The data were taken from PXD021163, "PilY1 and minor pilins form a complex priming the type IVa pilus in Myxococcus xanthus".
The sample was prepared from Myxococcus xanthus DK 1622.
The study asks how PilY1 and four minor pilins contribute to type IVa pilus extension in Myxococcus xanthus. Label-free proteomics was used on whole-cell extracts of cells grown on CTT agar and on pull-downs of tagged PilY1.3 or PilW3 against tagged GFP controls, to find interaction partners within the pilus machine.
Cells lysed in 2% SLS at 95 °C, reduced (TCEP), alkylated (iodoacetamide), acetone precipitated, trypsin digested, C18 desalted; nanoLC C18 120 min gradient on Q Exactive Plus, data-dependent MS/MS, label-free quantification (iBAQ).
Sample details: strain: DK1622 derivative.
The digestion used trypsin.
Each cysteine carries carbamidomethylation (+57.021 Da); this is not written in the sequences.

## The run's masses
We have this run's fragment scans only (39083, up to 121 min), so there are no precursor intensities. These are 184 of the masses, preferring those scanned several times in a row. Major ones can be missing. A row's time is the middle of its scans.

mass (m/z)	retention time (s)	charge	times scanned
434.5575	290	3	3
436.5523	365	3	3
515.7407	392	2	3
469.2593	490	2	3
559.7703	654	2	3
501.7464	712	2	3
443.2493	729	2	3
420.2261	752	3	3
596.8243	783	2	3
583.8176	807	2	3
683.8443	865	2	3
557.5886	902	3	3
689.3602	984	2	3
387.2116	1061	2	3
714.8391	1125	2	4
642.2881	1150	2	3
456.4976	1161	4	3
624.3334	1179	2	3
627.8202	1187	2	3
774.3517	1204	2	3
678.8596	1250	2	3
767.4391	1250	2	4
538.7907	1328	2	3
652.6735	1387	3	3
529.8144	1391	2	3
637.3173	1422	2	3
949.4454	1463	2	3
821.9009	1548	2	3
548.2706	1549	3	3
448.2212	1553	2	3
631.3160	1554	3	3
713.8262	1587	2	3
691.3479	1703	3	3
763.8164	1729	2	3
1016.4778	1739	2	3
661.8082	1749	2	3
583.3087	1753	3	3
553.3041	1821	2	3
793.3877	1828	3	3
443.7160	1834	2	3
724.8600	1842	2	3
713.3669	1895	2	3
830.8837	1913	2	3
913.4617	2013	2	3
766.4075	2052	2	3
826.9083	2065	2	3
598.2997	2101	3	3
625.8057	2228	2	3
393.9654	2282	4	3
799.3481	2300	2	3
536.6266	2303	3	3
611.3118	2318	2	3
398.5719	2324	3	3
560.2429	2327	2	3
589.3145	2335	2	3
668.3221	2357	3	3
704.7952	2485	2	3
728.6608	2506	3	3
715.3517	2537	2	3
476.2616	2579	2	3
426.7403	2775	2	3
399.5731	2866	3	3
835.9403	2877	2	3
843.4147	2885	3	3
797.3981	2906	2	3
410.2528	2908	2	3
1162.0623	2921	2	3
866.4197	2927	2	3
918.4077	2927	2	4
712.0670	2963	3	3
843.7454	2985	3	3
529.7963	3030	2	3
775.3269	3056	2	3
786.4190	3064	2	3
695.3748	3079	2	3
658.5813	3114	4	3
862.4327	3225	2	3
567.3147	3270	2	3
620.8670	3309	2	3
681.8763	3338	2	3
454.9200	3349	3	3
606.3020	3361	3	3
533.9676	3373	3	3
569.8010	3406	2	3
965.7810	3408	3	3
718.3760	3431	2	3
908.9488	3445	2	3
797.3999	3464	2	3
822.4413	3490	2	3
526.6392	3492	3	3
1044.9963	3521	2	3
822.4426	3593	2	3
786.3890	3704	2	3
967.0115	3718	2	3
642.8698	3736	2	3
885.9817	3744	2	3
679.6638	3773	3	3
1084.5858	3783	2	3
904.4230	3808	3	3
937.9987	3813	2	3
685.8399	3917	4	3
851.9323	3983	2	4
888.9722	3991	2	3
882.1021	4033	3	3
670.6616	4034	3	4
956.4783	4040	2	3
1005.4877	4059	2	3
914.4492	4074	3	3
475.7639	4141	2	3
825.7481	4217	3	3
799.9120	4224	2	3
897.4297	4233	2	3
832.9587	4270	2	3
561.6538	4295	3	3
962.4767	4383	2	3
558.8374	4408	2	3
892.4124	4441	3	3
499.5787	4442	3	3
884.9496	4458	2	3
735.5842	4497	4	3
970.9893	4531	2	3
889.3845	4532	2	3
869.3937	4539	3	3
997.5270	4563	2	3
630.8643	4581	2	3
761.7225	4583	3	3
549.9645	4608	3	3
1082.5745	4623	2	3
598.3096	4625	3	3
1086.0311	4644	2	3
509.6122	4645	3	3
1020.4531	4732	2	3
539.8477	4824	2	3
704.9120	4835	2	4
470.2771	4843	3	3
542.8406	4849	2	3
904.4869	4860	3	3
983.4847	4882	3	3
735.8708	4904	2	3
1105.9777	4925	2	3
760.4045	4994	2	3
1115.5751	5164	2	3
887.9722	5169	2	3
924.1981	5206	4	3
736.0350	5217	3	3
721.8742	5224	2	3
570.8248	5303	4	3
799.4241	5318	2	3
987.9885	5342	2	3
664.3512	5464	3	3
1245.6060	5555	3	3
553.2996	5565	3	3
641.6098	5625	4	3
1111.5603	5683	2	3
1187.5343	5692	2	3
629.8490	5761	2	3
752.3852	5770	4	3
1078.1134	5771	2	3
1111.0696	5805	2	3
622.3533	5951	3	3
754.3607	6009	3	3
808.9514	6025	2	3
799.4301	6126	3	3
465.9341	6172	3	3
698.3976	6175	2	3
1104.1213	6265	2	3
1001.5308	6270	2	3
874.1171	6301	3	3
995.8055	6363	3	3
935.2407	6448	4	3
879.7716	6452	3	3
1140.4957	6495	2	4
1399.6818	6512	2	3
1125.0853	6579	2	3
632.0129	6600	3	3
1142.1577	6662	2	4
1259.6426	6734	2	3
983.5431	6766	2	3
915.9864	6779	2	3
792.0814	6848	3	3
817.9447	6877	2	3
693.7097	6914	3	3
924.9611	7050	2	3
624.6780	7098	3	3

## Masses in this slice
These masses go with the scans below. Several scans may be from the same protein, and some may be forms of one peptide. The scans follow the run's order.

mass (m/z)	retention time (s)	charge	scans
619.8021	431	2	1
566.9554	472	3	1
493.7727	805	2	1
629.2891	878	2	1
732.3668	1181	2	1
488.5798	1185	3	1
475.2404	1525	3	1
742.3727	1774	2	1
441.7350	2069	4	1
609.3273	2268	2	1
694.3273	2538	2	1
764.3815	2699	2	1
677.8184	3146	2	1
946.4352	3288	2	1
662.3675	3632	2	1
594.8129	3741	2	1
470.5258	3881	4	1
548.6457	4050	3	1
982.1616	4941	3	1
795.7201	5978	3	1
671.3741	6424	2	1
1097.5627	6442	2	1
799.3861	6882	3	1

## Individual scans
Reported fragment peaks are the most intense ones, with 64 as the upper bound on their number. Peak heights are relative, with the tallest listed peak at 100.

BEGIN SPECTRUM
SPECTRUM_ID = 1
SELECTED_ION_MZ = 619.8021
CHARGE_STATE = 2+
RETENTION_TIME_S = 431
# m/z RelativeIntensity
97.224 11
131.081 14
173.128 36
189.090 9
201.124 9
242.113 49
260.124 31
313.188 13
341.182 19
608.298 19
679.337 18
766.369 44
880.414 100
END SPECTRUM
Interpreted peaks:
- 131.081: a2
- 173.128: internal TV-CO
- 201.124: internal TV
- 242.113: b3-H2O
- 260.124: b3
- 341.182: b4-H2O
- 608.298: y6
- 679.337: y7
- 766.369: y8
- 880.414: y9
Candidate sequences:
1. SATVNSASTSASR (90%)
Protein: PDZ domain-containing protein (MXAN_0692, Q1DEG3)

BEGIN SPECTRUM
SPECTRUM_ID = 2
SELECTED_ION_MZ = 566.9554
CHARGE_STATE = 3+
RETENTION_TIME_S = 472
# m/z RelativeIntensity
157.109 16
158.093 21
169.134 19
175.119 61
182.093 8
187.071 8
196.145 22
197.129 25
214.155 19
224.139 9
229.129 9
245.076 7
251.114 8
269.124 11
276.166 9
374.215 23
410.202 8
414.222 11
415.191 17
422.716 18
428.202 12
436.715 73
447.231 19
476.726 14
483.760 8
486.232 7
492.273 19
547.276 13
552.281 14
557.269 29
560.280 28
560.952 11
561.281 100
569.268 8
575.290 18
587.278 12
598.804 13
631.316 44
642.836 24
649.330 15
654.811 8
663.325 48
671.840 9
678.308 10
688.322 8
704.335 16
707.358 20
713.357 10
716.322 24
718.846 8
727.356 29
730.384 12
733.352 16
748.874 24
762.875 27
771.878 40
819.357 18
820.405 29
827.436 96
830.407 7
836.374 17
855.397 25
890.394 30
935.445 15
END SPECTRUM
Interpreted peaks:
- 157.109: y1-H2O
- 158.093: y1-NH3
- 169.134: internal PV-CO
- 175.119: y1
- 187.071: internal GE
- 197.129: internal PV
- 229.129: y2-NH3
- 269.124: b2-NH3
- 374.215: y3
- 414.222: y8²⁺
- 415.191: b3
- 428.202: b7-NH3²⁺
- 436.715: b7²⁺
- 476.726: b8-NH3²⁺
- 483.760: y9-NH3²⁺
- 486.232: b4
- 492.273: y9²⁺
- 560.280: y5
- 560.952: precursor-H2O³⁺
- 561.281: precursor-NH3³⁺
- 569.268: b5-H2O
- 587.278: b5
- 598.804: b11²⁺
- 631.316: y6
- 642.836: y12²⁺
- 654.811: b12-NH3²⁺
- 663.325: b12²⁺
- 688.322: a6
- 707.358: y13²⁺
- 713.357: y7-NH3
- 716.322: b6
- 718.846: b13-NH3²⁺
- 727.356: b13²⁺
- 730.384: y7
- 762.875: b14²⁺
- 771.878: y14²⁺
- 827.436: y8
- 855.397: b7-NH3
Candidate sequences:
1. REEATERPVAGEQAR (99%)
Protein: Conserved domain protein (MXAN_3931, Q1D5G2)

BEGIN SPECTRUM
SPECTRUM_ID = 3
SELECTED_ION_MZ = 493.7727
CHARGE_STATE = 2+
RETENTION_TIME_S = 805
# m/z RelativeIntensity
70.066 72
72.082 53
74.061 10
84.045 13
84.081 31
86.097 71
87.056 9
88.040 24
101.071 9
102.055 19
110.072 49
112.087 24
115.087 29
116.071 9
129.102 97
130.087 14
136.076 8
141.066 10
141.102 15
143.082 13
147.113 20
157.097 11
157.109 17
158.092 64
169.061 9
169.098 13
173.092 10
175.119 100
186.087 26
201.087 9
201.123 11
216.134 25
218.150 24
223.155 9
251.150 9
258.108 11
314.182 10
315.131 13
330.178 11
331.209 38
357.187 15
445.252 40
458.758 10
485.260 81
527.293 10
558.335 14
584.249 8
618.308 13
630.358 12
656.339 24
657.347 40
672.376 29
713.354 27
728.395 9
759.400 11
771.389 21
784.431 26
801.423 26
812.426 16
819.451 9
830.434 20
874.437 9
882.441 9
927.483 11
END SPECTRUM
Interpreted peaks:
- 72.082: imm(V)
- 84.045: imm(E-H2O)
- 86.097: imm(L/I)
- 102.055: imm(E)
- 112.087: imm(R-NH3)
- 157.109: y1-H2O
- 158.092: y1-NH3
- 175.119: y1
- 258.108: internal AEG
- 314.182: y3-NH3
- 331.209: y3
- 357.187: b3
- 485.260: precursor-NH3²⁺
- 527.293: b5
- 630.358: y6
- 656.339: b6
- 713.354: b7
- 759.400: y7
- 784.431: a8
- 812.426: b8
- 830.434: y8
Candidate sequences:
1. RAEGLEGVR (99%)
Protein: DNA ligase (ligA, Q1D0P7)

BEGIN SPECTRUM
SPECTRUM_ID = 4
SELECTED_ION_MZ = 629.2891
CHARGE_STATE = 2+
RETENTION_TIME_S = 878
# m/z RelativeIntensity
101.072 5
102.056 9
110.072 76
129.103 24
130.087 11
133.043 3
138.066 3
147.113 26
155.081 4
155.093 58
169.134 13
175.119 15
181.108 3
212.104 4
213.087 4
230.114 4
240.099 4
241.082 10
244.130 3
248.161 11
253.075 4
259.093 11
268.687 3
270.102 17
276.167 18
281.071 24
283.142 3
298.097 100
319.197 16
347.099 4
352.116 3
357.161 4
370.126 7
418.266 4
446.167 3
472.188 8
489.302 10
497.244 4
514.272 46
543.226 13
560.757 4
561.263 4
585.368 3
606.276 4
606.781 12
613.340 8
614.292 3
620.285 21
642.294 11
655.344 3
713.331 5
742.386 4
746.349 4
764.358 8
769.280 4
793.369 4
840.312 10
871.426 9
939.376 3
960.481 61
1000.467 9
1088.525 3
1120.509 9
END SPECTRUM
Interpreted peaks:
- 110.072: imm(H)
- 129.103: y1-H2O
- 130.087: y1-NH3
- 133.043: imm(C(cam))
- 147.113: y1
- 248.161: y2
- 270.102: a2
- 298.097: b2
- 319.197: y3
- 347.099: internal CDA
- 357.161: internal CPV
- 418.266: y4
- 446.167: internal VCDA
- 472.188: internal PVCD
- 489.302: y5
- 543.226: internal PVCDA
- 560.757: y10²⁺
- 561.263: y10²⁺ iso1
- 620.285: precursor-H2O²⁺
- 642.294: internal PVCDAV
- 746.349: y7-H2O
- 764.358: y7
- 769.280: b6
- 840.312: b7
- 939.376: b8
- 960.481: y9
- 1120.509: y10
Candidate sequences:
1. HCPVCDAVATK (99%)
Protein: DNA ligase (ligA, Q1D0P7)

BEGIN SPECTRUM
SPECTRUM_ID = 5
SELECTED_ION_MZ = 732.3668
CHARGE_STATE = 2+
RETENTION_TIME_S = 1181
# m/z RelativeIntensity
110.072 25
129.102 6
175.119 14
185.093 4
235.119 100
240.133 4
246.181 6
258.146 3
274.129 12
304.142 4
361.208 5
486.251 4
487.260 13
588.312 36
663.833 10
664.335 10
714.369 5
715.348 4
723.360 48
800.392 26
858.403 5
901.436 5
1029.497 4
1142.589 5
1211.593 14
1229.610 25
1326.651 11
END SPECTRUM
Interpreted peaks:
- 110.072: imm(H)
- 175.119: y1
- 185.093: internal PS
- 235.119: b2
- 304.142: b3-H2O
- 588.312: y5
- 663.833: y12²⁺
- 664.335: b6
- 723.360: precursor-H2O²⁺
- 800.392: y7
- 858.403: b8-H2O
- 901.436: y8
- 1029.497: y9
- 1142.589: y10
- 1211.593: y11-H2O
- 1229.610: y11
- 1326.651: y12
Candidate sequences:
1. HPSLQTPDSPTQR (99%)
Protein: DNA ligase (ligA, Q1D0P7)

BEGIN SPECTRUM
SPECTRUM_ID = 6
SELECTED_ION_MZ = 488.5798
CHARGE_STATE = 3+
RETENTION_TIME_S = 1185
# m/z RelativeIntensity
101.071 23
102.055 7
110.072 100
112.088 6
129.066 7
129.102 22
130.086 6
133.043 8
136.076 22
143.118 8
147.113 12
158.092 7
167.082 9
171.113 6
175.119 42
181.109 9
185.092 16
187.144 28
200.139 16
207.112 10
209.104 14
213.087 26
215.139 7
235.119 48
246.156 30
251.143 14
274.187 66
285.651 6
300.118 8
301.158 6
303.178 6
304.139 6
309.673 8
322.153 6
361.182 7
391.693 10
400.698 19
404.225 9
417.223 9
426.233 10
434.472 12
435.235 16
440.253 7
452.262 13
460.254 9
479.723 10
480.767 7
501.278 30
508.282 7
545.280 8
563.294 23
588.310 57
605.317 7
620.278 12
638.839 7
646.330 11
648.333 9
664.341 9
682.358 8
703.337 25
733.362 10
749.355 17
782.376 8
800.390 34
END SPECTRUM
The same neutral mass as scan 5, in a different charge state and at about the same time. Recurring here: scan 5's b2, b6, y1, y5 and y7.
Interpreted peaks:
- 101.071: imm(Q)
- 110.072: imm(H)
- 112.088: imm(R-NH3)
- 158.092: y1-NH3
- 167.082: internal PS-H2O
- 175.119: y1
- 185.092: internal PS
- 213.087: internal PD
- 235.119: b2
- 251.143: y4²⁺
- 285.651: y5-H2O²⁺
- 300.118: internal PDS
- 303.178: y2
- 304.139: b3-H2O
- 322.153: b3
- 391.693: y7-H2O²⁺
- 400.698: y7²⁺
- 404.225: y3
- 417.223: b4-H2O
- 426.233: internal PSLQ
- 435.235: b4
- 440.253: internal LQTP
- 501.278: y4
- 545.280: b5-H2O
- 563.294: b5
- 588.310: y5
- 646.330: b6-H2O
- 664.341: b6
- 703.337: y6
- 782.376: y7-H2O
- 800.390: y7
Candidate sequences:
1. HPSLQTPDSPTQR (99%)
Protein: DNA ligase (ligA, Q1D0P7)

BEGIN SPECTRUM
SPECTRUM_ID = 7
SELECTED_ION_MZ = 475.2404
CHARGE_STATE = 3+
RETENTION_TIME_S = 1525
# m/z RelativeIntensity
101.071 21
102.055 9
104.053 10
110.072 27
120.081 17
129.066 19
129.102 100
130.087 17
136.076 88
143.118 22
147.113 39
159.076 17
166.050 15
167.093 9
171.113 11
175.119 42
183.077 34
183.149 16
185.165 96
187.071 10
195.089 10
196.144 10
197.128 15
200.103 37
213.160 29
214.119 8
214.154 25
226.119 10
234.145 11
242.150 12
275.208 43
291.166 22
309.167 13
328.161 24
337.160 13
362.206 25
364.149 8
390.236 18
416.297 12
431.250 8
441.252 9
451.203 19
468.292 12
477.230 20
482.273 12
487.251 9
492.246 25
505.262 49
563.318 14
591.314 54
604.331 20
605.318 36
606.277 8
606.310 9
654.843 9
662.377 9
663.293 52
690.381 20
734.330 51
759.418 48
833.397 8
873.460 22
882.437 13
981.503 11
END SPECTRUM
Interpreted peaks:
- 102.055: imm(E)
- 120.081: imm(F)
- 129.102: y1-H2O
- 130.087: y1-NH3
- 147.113: y1
- 234.145: y2
- 291.166: y3
- 362.206: y4
- 364.149: internal TDF
- 477.230: y5
- 492.246: b4
- 563.318: a5
- 591.314: b5
- 606.277: y6
- 663.293: y7
- 690.381: b6
- 734.330: y8
- 833.397: y9
Candidate sequences:
1. KTDFVVAGEDAGSK (99%)
Protein: DNA ligase (ligA, Q1D0P7)

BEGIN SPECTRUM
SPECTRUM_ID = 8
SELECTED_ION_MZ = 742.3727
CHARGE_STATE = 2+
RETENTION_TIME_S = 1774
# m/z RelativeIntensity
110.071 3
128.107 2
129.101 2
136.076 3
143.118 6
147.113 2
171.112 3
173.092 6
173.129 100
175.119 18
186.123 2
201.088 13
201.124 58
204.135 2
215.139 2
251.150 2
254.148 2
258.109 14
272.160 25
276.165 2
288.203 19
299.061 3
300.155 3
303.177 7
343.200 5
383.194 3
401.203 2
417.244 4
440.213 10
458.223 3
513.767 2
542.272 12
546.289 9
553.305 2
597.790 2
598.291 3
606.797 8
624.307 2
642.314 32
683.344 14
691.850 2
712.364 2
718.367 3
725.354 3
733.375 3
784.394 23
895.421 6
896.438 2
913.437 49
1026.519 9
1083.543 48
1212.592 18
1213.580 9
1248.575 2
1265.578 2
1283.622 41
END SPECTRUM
Interpreted peaks:
- 110.071: imm(H)
- 143.118: internal VA-CO
- 171.112: internal VA
- 173.092: internal AE-CO
- 173.129: a2
- 175.119: y1
- 201.088: internal AE
- 201.124: b2
- 254.148: b3-H2O
- 258.109: internal AEG
- 272.160: b3
- 288.203: y2
- 300.155: internal VAE
- 383.194: b4-H2O
- 401.203: b4
- 417.244: y3
- 440.213: b5-H2O
- 458.223: b5
- 513.767: y8²⁺
- 542.272: y9²⁺
- 546.289: y4
- 597.790: y10-H2O²⁺
- 606.797: y10²⁺
- 642.314: y11²⁺
- 683.344: y5
- 691.850: y12²⁺
- 784.394: y6
- 895.421: y7-H2O
- 913.437: y7
- 1026.519: y8
- 1083.543: y9
- 1212.592: y10
- 1283.622: y11
Candidate sequences:
1. TVAEGIETHEELR (99%)
Protein: EAL domain protein (MXAN_2424, Q1D9M9)

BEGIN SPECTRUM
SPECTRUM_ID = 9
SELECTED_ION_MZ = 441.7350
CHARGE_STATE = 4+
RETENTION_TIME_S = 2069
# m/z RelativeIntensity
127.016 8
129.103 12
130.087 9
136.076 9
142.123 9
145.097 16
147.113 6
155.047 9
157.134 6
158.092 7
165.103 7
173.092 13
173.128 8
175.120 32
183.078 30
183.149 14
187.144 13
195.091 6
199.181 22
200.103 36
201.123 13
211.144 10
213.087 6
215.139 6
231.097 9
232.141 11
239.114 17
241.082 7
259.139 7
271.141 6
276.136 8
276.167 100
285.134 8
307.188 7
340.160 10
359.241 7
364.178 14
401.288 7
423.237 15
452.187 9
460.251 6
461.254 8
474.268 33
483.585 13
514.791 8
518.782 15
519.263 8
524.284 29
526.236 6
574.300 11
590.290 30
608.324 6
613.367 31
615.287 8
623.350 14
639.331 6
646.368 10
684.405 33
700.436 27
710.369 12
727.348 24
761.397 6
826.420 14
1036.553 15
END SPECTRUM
Interpreted peaks:
- 158.092: y1-NH3
- 175.120: y1
- 187.144: a2
- 215.139: b2
- 259.139: y2-NH3
- 276.167: y2
- 340.160: internal TTH
- 364.178: y6²⁺
- 452.187: internal HAQD
- 483.585: y12³⁺
- 518.782: y9²⁺
- 574.300: y10-NH3²⁺
- 590.290: y5
- 646.368: internal PIVHAQ
- 710.369: b6-H2O
- 727.348: y6
- 826.420: y7
- 1036.553: y9
Candidate sequences:
1. LTTHFQPIVHAQDTR (99%)
Protein: EAL domain protein (MXAN_2424, Q1D9M9)

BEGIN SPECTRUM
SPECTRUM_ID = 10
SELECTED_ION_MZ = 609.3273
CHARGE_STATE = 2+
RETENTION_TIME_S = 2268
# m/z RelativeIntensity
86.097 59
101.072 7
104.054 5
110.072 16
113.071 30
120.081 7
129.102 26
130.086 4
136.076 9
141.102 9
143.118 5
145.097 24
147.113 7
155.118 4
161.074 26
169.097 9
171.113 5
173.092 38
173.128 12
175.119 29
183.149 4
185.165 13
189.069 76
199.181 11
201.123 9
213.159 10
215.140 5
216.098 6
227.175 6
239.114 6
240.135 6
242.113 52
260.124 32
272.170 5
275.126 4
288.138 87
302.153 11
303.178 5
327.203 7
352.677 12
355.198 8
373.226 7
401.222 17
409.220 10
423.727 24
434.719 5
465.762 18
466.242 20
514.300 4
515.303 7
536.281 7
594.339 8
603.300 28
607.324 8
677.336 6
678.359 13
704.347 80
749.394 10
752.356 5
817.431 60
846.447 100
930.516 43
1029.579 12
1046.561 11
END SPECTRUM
Interpreted peaks:
- 86.097: imm(L/I)
- 101.072: imm(Q)
- 104.054: imm(M)
- 110.072: imm(H)
- 136.076: imm(Y)
- 161.074: a2
- 175.119: y1
- 185.165: internal VL-CO
- 189.069: b2
- 199.181: internal LI-CO
- 213.159: internal VL
- 215.140: internal IT
- 227.175: internal LI
- 239.114: internal TH
- 288.138: b3
- 303.178: y2
- 352.677: y5²⁺
- 373.226: a4
- 401.222: b4
- 409.220: y6²⁺
- 465.762: y7²⁺
- 466.242: y3
- 603.300: y4
- 704.347: y5
- 817.431: y6
- 930.516: y7
- 1029.579: y8
Candidate sequences:
1. GMVLITHYQR (99%)
Protein: FeS assembly ATPase SufC (sufC, Q1DD59)

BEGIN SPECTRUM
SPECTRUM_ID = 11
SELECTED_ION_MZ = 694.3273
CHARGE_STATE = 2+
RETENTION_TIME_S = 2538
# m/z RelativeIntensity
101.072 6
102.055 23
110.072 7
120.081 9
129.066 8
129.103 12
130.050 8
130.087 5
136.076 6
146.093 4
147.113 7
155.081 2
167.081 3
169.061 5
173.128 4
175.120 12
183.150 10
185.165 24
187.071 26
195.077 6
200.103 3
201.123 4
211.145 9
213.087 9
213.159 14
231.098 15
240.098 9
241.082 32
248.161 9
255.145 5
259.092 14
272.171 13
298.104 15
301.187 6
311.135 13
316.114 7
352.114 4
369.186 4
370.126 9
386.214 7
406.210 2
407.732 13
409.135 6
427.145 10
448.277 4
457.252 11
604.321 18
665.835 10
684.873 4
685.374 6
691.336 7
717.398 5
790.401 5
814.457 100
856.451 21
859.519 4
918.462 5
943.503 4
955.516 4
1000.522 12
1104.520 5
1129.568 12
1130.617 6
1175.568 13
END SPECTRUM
Interpreted peaks:
- 102.055: a1
- 120.081: imm(F)
- 169.061: internal EG-H2O
- 175.120: y1
- 183.150: internal PL-CO
- 187.071: internal EG
- 211.145: internal PL
- 231.098: a2
- 241.082: b2-H2O
- 255.145: y2-NH3
- 259.092: b2
- 272.171: y2
- 298.104: internal EEG-H2O
- 316.114: internal EEG
- 369.186: y3-NH3
- 370.126: b3-H2O
- 386.214: y3
- 407.732: y7²⁺
- 427.145: b4-H2O
- 457.252: y4
- 604.321: y5
- 717.398: y6
- 814.457: y7
- 943.503: y8
- 1000.522: y9
- 1129.568: y10
Candidate sequences:
1. EEEGEPLFANPR (99%)
Protein: DNA ligase (ligA, Q1D0P7)

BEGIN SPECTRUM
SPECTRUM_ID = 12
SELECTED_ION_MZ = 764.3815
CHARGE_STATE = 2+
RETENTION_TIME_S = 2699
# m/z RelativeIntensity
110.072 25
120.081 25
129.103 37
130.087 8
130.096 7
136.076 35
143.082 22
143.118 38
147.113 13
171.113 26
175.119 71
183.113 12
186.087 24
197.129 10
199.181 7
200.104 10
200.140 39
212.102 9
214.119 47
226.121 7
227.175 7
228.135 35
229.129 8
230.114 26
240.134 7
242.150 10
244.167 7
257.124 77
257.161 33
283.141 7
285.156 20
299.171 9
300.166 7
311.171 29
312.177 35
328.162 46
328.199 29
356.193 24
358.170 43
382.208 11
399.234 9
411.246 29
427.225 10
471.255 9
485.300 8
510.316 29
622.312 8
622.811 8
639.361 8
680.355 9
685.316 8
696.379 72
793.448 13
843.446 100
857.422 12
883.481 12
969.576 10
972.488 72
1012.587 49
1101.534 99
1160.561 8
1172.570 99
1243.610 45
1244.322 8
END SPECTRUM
Interpreted peaks:
- 110.072: imm(H)
- 120.081: imm(F)
- 129.103: a2
- 143.082: internal AA
- 175.119: y1
- 186.087: internal GGA
- 200.104: internal GAA
- 214.119: b3
- 257.124: internal GGAA
- 257.161: a4
- 285.156: b4
- 312.177: y2
- 328.199: a5
- 356.193: b5
- 399.234: a6
- 411.246: y3
- 427.225: b6
- 510.316: y4
- 622.312: y11²⁺
- 622.811: y11²⁺ iso1
- 639.361: y5
- 685.316: b8
- 696.379: y6
- 843.446: y7
- 972.488: y8
- 1101.534: y9
- 1172.570: y10
- 1243.610: y11
Candidate sequences:
1. VGGAAAEEFGEVVHR (99%)
Protein: DNA ligase (ligA, Q1D0P7)

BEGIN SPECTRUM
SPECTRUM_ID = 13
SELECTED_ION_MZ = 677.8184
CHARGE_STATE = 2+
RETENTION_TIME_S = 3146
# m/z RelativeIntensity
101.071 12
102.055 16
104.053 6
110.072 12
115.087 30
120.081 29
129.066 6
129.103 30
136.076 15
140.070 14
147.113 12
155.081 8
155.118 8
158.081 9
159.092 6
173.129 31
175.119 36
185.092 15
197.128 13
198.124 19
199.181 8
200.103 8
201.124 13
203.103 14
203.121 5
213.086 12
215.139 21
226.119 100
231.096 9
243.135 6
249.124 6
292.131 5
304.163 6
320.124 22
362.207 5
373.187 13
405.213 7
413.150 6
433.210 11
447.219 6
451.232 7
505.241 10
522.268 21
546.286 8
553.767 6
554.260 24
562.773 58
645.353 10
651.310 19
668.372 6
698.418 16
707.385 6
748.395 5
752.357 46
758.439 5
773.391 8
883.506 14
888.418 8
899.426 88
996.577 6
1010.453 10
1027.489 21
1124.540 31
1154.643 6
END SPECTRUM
Interpreted peaks:
- 101.071: imm(Q)
- 102.055: a1
- 120.081: imm(F)
- 175.119: y1
- 198.124: internal PQ-CO
- 203.103: a2
- 213.086: b2-H2O
- 226.119: internal PQ
- 231.096: b2
- 249.124: internal FT
- 304.163: y2
- 373.187: internal PQF
- 451.232: y3
- 505.241: y4-NH3
- 522.268: y4
- 553.767: y9-H2O²⁺
- 554.260: y9-NH3²⁺
- 562.773: y9²⁺
- 651.310: y5
- 752.357: y6
- 899.426: y7
- 1010.453: y8-NH3
- 1027.489: y8
- 1124.540: y9
Candidate sequences:
1. ETPQFTEAFER (99%)
Protein: Conserved domain protein (MXAN_3931, Q1D5G2)

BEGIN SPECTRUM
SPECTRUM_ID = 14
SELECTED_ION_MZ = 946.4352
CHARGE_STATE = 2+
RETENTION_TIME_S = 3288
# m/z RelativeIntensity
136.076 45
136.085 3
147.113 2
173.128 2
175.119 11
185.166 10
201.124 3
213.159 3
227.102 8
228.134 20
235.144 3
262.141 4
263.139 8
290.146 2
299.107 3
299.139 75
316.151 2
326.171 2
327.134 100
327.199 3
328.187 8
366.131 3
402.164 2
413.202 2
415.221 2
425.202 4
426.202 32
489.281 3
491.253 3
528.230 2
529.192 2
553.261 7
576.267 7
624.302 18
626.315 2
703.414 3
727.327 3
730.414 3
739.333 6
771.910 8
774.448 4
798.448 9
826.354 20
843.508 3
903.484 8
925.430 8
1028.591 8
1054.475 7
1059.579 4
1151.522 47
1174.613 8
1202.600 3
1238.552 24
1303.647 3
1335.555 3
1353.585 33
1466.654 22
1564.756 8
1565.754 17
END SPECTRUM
Interpreted peaks:
- 136.076: imm(Y)
- 147.113: y1
- 185.166: internal VL-CO
- 213.159: internal VL
- 227.102: internal PE
- 235.144: internal YV-CO
- 262.141: y2
- 263.139: internal YV
- 299.139: a2
- 316.151: internal LDS
- 326.171: internal PEV
- 327.134: b2
- 328.187: internal VLD
- 402.164: internal SDAQ
- 413.202: internal LDSP
- 415.221: internal VLDS
- 425.202: y3
- 426.202: b3
- 491.253: internal YVLD
- 528.230: internal PEVSD
- 553.261: y4
- 576.267: y10²⁺
- 624.302: y5
- 739.333: y6
- 826.354: y7
- 925.430: y8
- 1054.475: y9
- 1151.522: y10
- 1238.552: y11
- 1335.555: y12-H2O
- 1353.585: y12
- 1466.654: y13
- 1565.754: y14
Candidate sequences:
1. YYVLDSPEVSDAQYDK (99%)
Protein: DNA ligase (ligA, Q1D0P7)
Probably co-isolated: LNVSSSEDGVEATIGTGVR (2+, m/z 945.98): y1 175.119, b2 228.134, y5 489.281, y7 703.414, y8 774.448, y11 1059.579, y12 1174.613, y13 1303.647, y16 1564.756

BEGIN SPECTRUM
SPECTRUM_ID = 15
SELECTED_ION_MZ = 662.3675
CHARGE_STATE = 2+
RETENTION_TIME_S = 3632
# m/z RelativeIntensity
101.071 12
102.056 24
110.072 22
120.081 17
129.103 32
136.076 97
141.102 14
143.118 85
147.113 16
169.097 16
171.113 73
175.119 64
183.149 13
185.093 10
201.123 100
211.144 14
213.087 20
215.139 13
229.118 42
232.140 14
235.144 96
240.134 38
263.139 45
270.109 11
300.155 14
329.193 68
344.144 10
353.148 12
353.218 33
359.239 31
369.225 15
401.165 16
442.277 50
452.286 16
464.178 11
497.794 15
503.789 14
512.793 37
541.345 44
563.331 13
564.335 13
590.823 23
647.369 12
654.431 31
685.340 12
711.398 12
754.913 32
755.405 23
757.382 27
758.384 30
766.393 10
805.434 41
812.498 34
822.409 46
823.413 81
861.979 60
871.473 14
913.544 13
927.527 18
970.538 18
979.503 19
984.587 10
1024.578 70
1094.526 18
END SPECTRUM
Interpreted peaks:
- 102.056: imm(E)
- 143.118: a2
- 171.113: b2
- 175.119: y1
- 232.140: y2
- 270.109: internal PDG
- 300.155: b3
- 329.193: y3
- 442.277: y4
- 503.789: y10-H2O²⁺
- 512.793: y10²⁺
- 541.345: y5
- 654.431: y6
- 812.498: y8
- 927.527: y9
- 1024.578: y10
Candidate sequences:
1. GLEPDGTLVLPGR (99%)
Protein: EAL domain protein (MXAN_2424, Q1D9M9)

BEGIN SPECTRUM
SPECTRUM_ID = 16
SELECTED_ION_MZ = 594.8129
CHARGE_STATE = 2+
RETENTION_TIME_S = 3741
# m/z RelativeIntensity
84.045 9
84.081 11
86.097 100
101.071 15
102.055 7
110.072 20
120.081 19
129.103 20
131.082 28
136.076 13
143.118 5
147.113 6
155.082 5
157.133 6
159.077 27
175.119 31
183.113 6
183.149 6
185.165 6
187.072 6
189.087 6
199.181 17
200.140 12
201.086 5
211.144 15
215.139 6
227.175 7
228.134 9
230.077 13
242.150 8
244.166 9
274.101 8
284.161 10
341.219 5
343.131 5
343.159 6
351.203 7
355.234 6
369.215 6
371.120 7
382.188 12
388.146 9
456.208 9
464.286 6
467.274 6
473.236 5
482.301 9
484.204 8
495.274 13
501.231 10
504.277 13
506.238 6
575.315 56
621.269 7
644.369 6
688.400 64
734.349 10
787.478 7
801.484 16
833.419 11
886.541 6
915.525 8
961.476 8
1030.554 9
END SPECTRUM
Interpreted peaks:
- 84.045: imm(E-H2O)
- 86.097: imm(L/I)
- 102.055: imm(E)
- 131.082: a2
- 159.077: b2
- 175.119: y1
- 187.072: internal AD
- 199.181: internal LI-CO
- 200.140: internal NL-CO
- 227.175: internal LI
- 228.134: internal NL
- 230.077: internal DN
- 274.101: b3
- 341.219: internal NLI
- 343.159: internal DNL
- 371.120: b4-NH3
- 388.146: b4
- 473.236: a5
- 484.204: b5-NH3
- 501.231: b5
- 504.277: y4
- 575.315: y5
- 688.400: y6
- 801.484: y7
- 915.525: y8
- 1030.554: y9
Candidate sequences:
1. SADNLIASLER (99%)
Protein: DNA ligase (ligA, Q1D0P7)

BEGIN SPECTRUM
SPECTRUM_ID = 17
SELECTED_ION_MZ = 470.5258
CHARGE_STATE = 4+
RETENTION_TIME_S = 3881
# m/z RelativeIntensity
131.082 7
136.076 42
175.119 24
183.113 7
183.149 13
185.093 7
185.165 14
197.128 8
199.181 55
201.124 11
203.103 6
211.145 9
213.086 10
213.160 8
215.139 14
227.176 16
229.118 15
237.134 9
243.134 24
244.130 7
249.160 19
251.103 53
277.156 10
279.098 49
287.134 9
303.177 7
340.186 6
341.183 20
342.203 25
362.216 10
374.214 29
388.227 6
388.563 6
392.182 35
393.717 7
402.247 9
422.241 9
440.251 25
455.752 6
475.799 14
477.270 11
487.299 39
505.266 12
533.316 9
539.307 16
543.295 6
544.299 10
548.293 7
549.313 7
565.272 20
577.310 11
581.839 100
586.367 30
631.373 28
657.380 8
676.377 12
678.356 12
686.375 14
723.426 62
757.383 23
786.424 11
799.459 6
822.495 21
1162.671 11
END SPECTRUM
Interpreted peaks:
- 136.076: imm(Y)
- 175.119: y1
- 185.093: internal PD-CO
- 185.165: internal IV-CO
- 197.128: internal VP
- 199.181: a2
- 201.124: internal LD-CO
- 213.086: internal PD
- 213.160: internal IV
- 227.176: b2
- 229.118: internal LD
- 237.134: internal VH
- 244.130: internal DK
- 249.160: internal YI-CO
- 251.103: internal DY-CO
- 277.156: internal YI
- 279.098: internal DY
- 303.177: y3
- 341.183: internal PDK
- 342.203: b3
- 362.216: y7²⁺
- 374.214: y4
- 388.227: y11³⁺
- 388.563: y11³⁺ iso1
- 392.182: internal LDY
- 440.251: internal VPDK
- 475.799: y9²⁺
- 477.270: a4
- 487.299: y5
- 505.266: b4
- 533.316: y10²⁺
- 577.310: internal PDKVH
- 581.839: y11²⁺
- 586.367: y6
- 631.373: y12²⁺
- 676.377: internal PDKVHV
- 723.426: y7
- 822.495: y8
- 1162.671: y11
Candidate sequences:
1. LLDYIVPDKVHVIAAGR (99%)
Protein: FeS assembly ATPase SufC (sufC, Q1DD59)
Probably co-isolated: IHEGGALLSAQLFHGGLR (4+, m/z 469.76): y4 402.247, y5 539.307, b6 565.272, b7 678.356, y6 686.375, y7 799.459

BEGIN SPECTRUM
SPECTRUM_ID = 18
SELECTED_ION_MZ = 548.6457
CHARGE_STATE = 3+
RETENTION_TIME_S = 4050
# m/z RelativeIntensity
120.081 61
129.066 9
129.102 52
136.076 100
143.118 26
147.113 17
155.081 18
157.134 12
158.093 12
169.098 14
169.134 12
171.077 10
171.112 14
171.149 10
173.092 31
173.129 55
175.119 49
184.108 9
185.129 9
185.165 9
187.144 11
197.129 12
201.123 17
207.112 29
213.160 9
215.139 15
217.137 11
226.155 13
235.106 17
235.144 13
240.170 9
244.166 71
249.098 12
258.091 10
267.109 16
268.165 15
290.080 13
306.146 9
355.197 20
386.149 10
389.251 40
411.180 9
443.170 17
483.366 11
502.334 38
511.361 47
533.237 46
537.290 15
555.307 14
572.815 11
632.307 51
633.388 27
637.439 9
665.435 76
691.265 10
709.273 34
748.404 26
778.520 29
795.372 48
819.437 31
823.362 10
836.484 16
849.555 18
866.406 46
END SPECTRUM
Interpreted peaks:
- 129.102: y1-H2O
- 136.076: imm(Y)
- 147.113: y1
- 226.155: y2-H2O
- 244.166: y2
- 268.165: internal GLP
- 355.197: y3-H2O
- 483.366: a5
- 511.361: b5
- 533.237: y4
- 632.307: y5
- 637.439: a7
- 665.435: b7
- 778.520: b8
- 795.372: y6
- 849.555: b9
- 866.406: y7
Candidate sequences:
1. KLVGLPGIAYVCEPK (99%)
Protein: DNA ligase (ligA, Q1D0P7)
Probably co-isolated: EHPCQGLADMLTLR (3+, m/z 547.60): y1 175.119, b2 267.109, y3 389.251, y4 502.334, b6 709.273, y6 748.404, y7 819.437

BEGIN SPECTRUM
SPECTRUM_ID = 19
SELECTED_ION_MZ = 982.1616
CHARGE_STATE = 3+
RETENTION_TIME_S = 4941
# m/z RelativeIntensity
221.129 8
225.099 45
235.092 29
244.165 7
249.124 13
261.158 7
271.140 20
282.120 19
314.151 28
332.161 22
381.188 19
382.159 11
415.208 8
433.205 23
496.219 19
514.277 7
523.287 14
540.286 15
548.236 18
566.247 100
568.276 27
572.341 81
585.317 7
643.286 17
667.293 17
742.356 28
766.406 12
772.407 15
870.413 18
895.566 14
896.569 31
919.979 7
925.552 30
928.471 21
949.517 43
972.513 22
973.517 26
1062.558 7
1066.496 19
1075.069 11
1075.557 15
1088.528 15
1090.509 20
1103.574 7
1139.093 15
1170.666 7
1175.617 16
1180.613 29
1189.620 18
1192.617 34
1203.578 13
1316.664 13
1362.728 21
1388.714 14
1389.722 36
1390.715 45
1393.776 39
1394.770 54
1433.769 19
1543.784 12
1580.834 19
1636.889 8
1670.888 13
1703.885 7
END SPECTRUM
Interpreted peaks:
- 225.099: b2
- 235.092: y2
- 282.120: b3
- 314.151: internal PSF-H2O
- 332.161: internal PSF
- 381.188: b4
- 382.159: y3
- 496.219: b5
- 523.287: internal PPVGAT
- 548.236: y5-H2O
- 566.247: y5
- 643.286: b6
- 667.293: y6
- 742.356: b7
- 772.407: b14²⁺
- 870.413: b8
- 928.471: b17²⁺
- 1075.069: b20²⁺
- 1088.528: y11
- 1090.509: b10
- 1103.574: b21²⁺
- 1139.093: b22²⁺
- 1180.613: b23-H2O²⁺
- 1189.620: b23²⁺
- 1203.578: b11
- 1316.664: b12
- 1543.784: b14
Candidate sequences:
1. SHGVDFVQGYLIARPQSPPVGATPSFTD selected as M+1 (99%)
Protein: EAL domain protein (MXAN_2424, Q1D9M9)

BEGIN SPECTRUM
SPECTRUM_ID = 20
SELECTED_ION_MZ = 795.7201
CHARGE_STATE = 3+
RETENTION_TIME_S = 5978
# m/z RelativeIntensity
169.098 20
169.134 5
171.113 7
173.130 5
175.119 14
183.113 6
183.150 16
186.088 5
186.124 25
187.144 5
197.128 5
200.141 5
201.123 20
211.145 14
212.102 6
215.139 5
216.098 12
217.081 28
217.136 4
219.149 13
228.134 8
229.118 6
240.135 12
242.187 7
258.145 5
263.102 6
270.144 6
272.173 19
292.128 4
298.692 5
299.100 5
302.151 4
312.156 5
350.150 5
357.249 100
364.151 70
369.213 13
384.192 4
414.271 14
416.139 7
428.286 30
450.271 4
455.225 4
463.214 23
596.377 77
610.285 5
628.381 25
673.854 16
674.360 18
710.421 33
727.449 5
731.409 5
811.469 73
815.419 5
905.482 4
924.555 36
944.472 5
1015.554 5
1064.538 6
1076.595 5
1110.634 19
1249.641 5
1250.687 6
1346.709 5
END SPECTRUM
Interpreted peaks: no ion series assigned
Candidate sequences: unknown

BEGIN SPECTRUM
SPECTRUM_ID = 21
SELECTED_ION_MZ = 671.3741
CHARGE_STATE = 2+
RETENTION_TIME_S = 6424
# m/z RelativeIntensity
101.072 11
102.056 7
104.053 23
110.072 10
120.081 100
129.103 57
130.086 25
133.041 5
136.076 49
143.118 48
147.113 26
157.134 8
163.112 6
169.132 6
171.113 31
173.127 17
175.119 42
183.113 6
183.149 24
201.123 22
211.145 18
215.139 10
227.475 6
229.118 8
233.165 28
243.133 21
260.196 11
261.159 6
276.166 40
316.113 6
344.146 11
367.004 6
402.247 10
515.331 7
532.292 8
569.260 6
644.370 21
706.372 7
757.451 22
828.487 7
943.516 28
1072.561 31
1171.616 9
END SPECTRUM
Interpreted peaks:
- 102.056: imm(E)
- 143.118: a2
- 171.113: b2
- 175.119: y1
- 316.113: internal EDA
- 344.146: internal VED
- 402.247: y3
- 515.331: y4
- 644.370: y5
- 757.451: y6
- 828.487: y7
- 943.516: y8
- 1072.561: y9
- 1171.616: y10
Candidate sequences:
1. GIVEDALELLNR (99%)
Protein: Glutamate synthase [NADPH] large chain (MXAN_3917, Q1D5H6)

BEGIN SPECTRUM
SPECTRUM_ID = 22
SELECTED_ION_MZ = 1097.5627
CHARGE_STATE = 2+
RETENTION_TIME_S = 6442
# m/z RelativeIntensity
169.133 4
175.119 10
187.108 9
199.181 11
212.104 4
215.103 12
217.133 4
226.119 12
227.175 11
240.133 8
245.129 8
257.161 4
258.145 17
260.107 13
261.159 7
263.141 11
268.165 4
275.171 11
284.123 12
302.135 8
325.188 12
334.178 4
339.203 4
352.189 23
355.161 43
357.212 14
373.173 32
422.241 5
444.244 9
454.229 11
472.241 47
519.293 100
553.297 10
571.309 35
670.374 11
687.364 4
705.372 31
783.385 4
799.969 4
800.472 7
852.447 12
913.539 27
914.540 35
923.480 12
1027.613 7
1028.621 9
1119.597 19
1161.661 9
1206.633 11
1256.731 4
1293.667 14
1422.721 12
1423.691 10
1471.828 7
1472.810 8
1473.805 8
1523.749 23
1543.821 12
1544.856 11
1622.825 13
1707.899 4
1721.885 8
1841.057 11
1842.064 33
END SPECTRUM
Interpreted peaks:
- 187.108: a2
- 215.103: b2
- 217.133: internal PF-CO
- 245.129: internal PF
- 257.161: y2-H2O
- 258.145: y2-NH3
- 268.165: internal PVA
- 275.171: y2
- 284.123: b3-H2O
- 302.135: b3
- 355.161: b4-H2O
- 357.212: internal VSAV
- 373.173: b4
- 422.241: y3
- 444.244: a5
- 454.229: b5-H2O
- 472.241: b5
- 519.293: y4
- 553.297: b6-H2O
- 571.309: b6
- 670.374: b7
- 705.372: y5
- 852.447: y6
- 923.480: y7
- 1119.597: y9
- 1206.633: y10
- 1293.667: y11
- 1422.721: y12
- 1523.749: y13
- 1622.825: y14
- 1721.885: y15
Candidate sequences:
1. DVSAVVVTESSPVAFWPFQK selected as M+1 (99%)
Protein: PDZ domain-containing protein (MXAN_0692, Q1DEG3)

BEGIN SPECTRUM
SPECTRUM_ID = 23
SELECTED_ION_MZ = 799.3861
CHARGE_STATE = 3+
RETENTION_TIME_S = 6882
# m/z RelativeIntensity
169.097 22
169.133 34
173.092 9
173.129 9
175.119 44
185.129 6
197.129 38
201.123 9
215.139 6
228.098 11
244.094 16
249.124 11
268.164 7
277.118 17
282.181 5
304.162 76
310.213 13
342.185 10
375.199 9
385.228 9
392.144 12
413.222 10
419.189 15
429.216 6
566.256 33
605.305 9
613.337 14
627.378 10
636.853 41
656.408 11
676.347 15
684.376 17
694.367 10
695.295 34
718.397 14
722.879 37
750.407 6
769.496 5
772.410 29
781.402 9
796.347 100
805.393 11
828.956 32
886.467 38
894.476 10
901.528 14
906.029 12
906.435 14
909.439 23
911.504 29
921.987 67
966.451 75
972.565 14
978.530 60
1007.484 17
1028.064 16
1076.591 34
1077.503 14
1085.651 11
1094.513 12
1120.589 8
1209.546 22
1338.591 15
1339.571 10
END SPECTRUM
Interpreted peaks:
- 169.097: b2
- 173.129: internal IS-CO
- 175.119: y1
- 185.129: internal LA
- 197.129: internal LT-H2O
- 201.123: internal IS
- 215.139: internal LT
- 244.094: internal DQ
- 249.124: internal FE-CO
- 277.118: internal FE
- 304.162: y2
- 342.185: internal PMI
- 385.228: a4
- 392.144: internal FED
- 413.222: b4
- 419.189: y3
- 429.216: internal PMIS
- 566.256: y4
- 613.337: b6
- 684.376: b7
- 695.295: y5
- 796.347: y6
- 894.476: b9-NH3
- 909.439: y7
- 911.504: b9
- 966.451: y8
- 1094.513: y9
- 1209.546: y10
- 1338.591: y11
Candidate sequences:
1. APMISLANIFEDQGLTEFDER (99%)
Protein: DNA ligase (ligA, Q1D0P7)

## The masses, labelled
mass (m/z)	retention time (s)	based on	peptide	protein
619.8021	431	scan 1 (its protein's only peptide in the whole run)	SATVNSASTSASR	PDZ domain-containing protein (Q1DEG3) (rests on one peptide)
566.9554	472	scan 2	REEATERPVAGEQAR	Conserved domain protein (Q1D5G2)
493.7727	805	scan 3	RAEGLEGVR	ligA
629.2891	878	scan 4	HCPVCDAVATK	ligA
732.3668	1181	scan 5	HPSLQTPDSPTQR	ligA
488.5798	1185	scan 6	HPSLQTPDSPTQR	ligA
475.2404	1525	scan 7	KTDFVVAGEDAGSK	ligA
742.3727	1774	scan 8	TVAEGIETHEELR	EAL domain protein (Q1D9M9)
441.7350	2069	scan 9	LTTHFQPIVHAQDTR	EAL domain protein (Q1D9M9)
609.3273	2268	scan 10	GMVLITHYQR	sufC
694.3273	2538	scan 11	EEEGEPLFANPR	ligA
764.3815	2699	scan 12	VGGAAAEEFGEVVHR	ligA
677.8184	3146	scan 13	ETPQFTEAFER	Conserved domain protein (Q1D5G2)
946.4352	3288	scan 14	YYVLDSPEVSDAQYDK	ligA
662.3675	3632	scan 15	GLEPDGTLVLPGR	EAL domain protein (Q1D9M9)
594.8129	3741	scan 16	SADNLIASLER	ligA
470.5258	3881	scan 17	LLDYIVPDKVHVIAAGR	sufC
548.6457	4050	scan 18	KLVGLPGIAYVCEPK	ligA
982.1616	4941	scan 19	SHGVDFVQGYLIARPQSPPVGATPSFTD selected as M+1	EAL domain protein (Q1D9M9)
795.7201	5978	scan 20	unassigned	-
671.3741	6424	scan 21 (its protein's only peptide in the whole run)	GIVEDALELLNR	Glutamate synthase [NADPH] large chain (Q1D5H6) (rests on one peptide)
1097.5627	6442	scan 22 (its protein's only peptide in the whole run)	DVSAVVVTESSPVAFWPFQK selected as M+1	PDZ domain-containing protein (Q1DEG3) (rests on one peptide)
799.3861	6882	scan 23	APMISLANIFEDQGLTEFDER	ligA

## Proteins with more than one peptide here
- Scans 1 and 22: 2 peptides of PDZ domain-containing protein (MXAN_0692, Q1DEG3). These scans cover residues 28-40 and 61-80 of its 150 residues.
- Scans 2 and 13: 2 peptides of Conserved domain protein (MXAN_3931, Q1D5G2). These scans cover residues 223-233 and 270-284 of its 290 residues.
- Scans 3, 4, 5, 6, 7, 11, 12, 14, 16, 18 and 23: 10 peptides of DNA ligase (ligA, Q1D0P7). These scans cover residues 25-40, 52-100, 103-117, 194-205, 263-271, 411-421, 495-505 and 634-647 of its 672 residues.
- Scans 8, 9, 15 and 19: 4 peptides of EAL domain protein (MXAN_2424, Q1D9M9). These scans cover residues 39-53, 64-76, 231-243 and 247-274 of its 274 residues.
- Scans 10 and 17: 2 peptides of FeS assembly ATPase SufC (sufC, Q1DD59). These scans cover residues 199-225 of its 262 residues.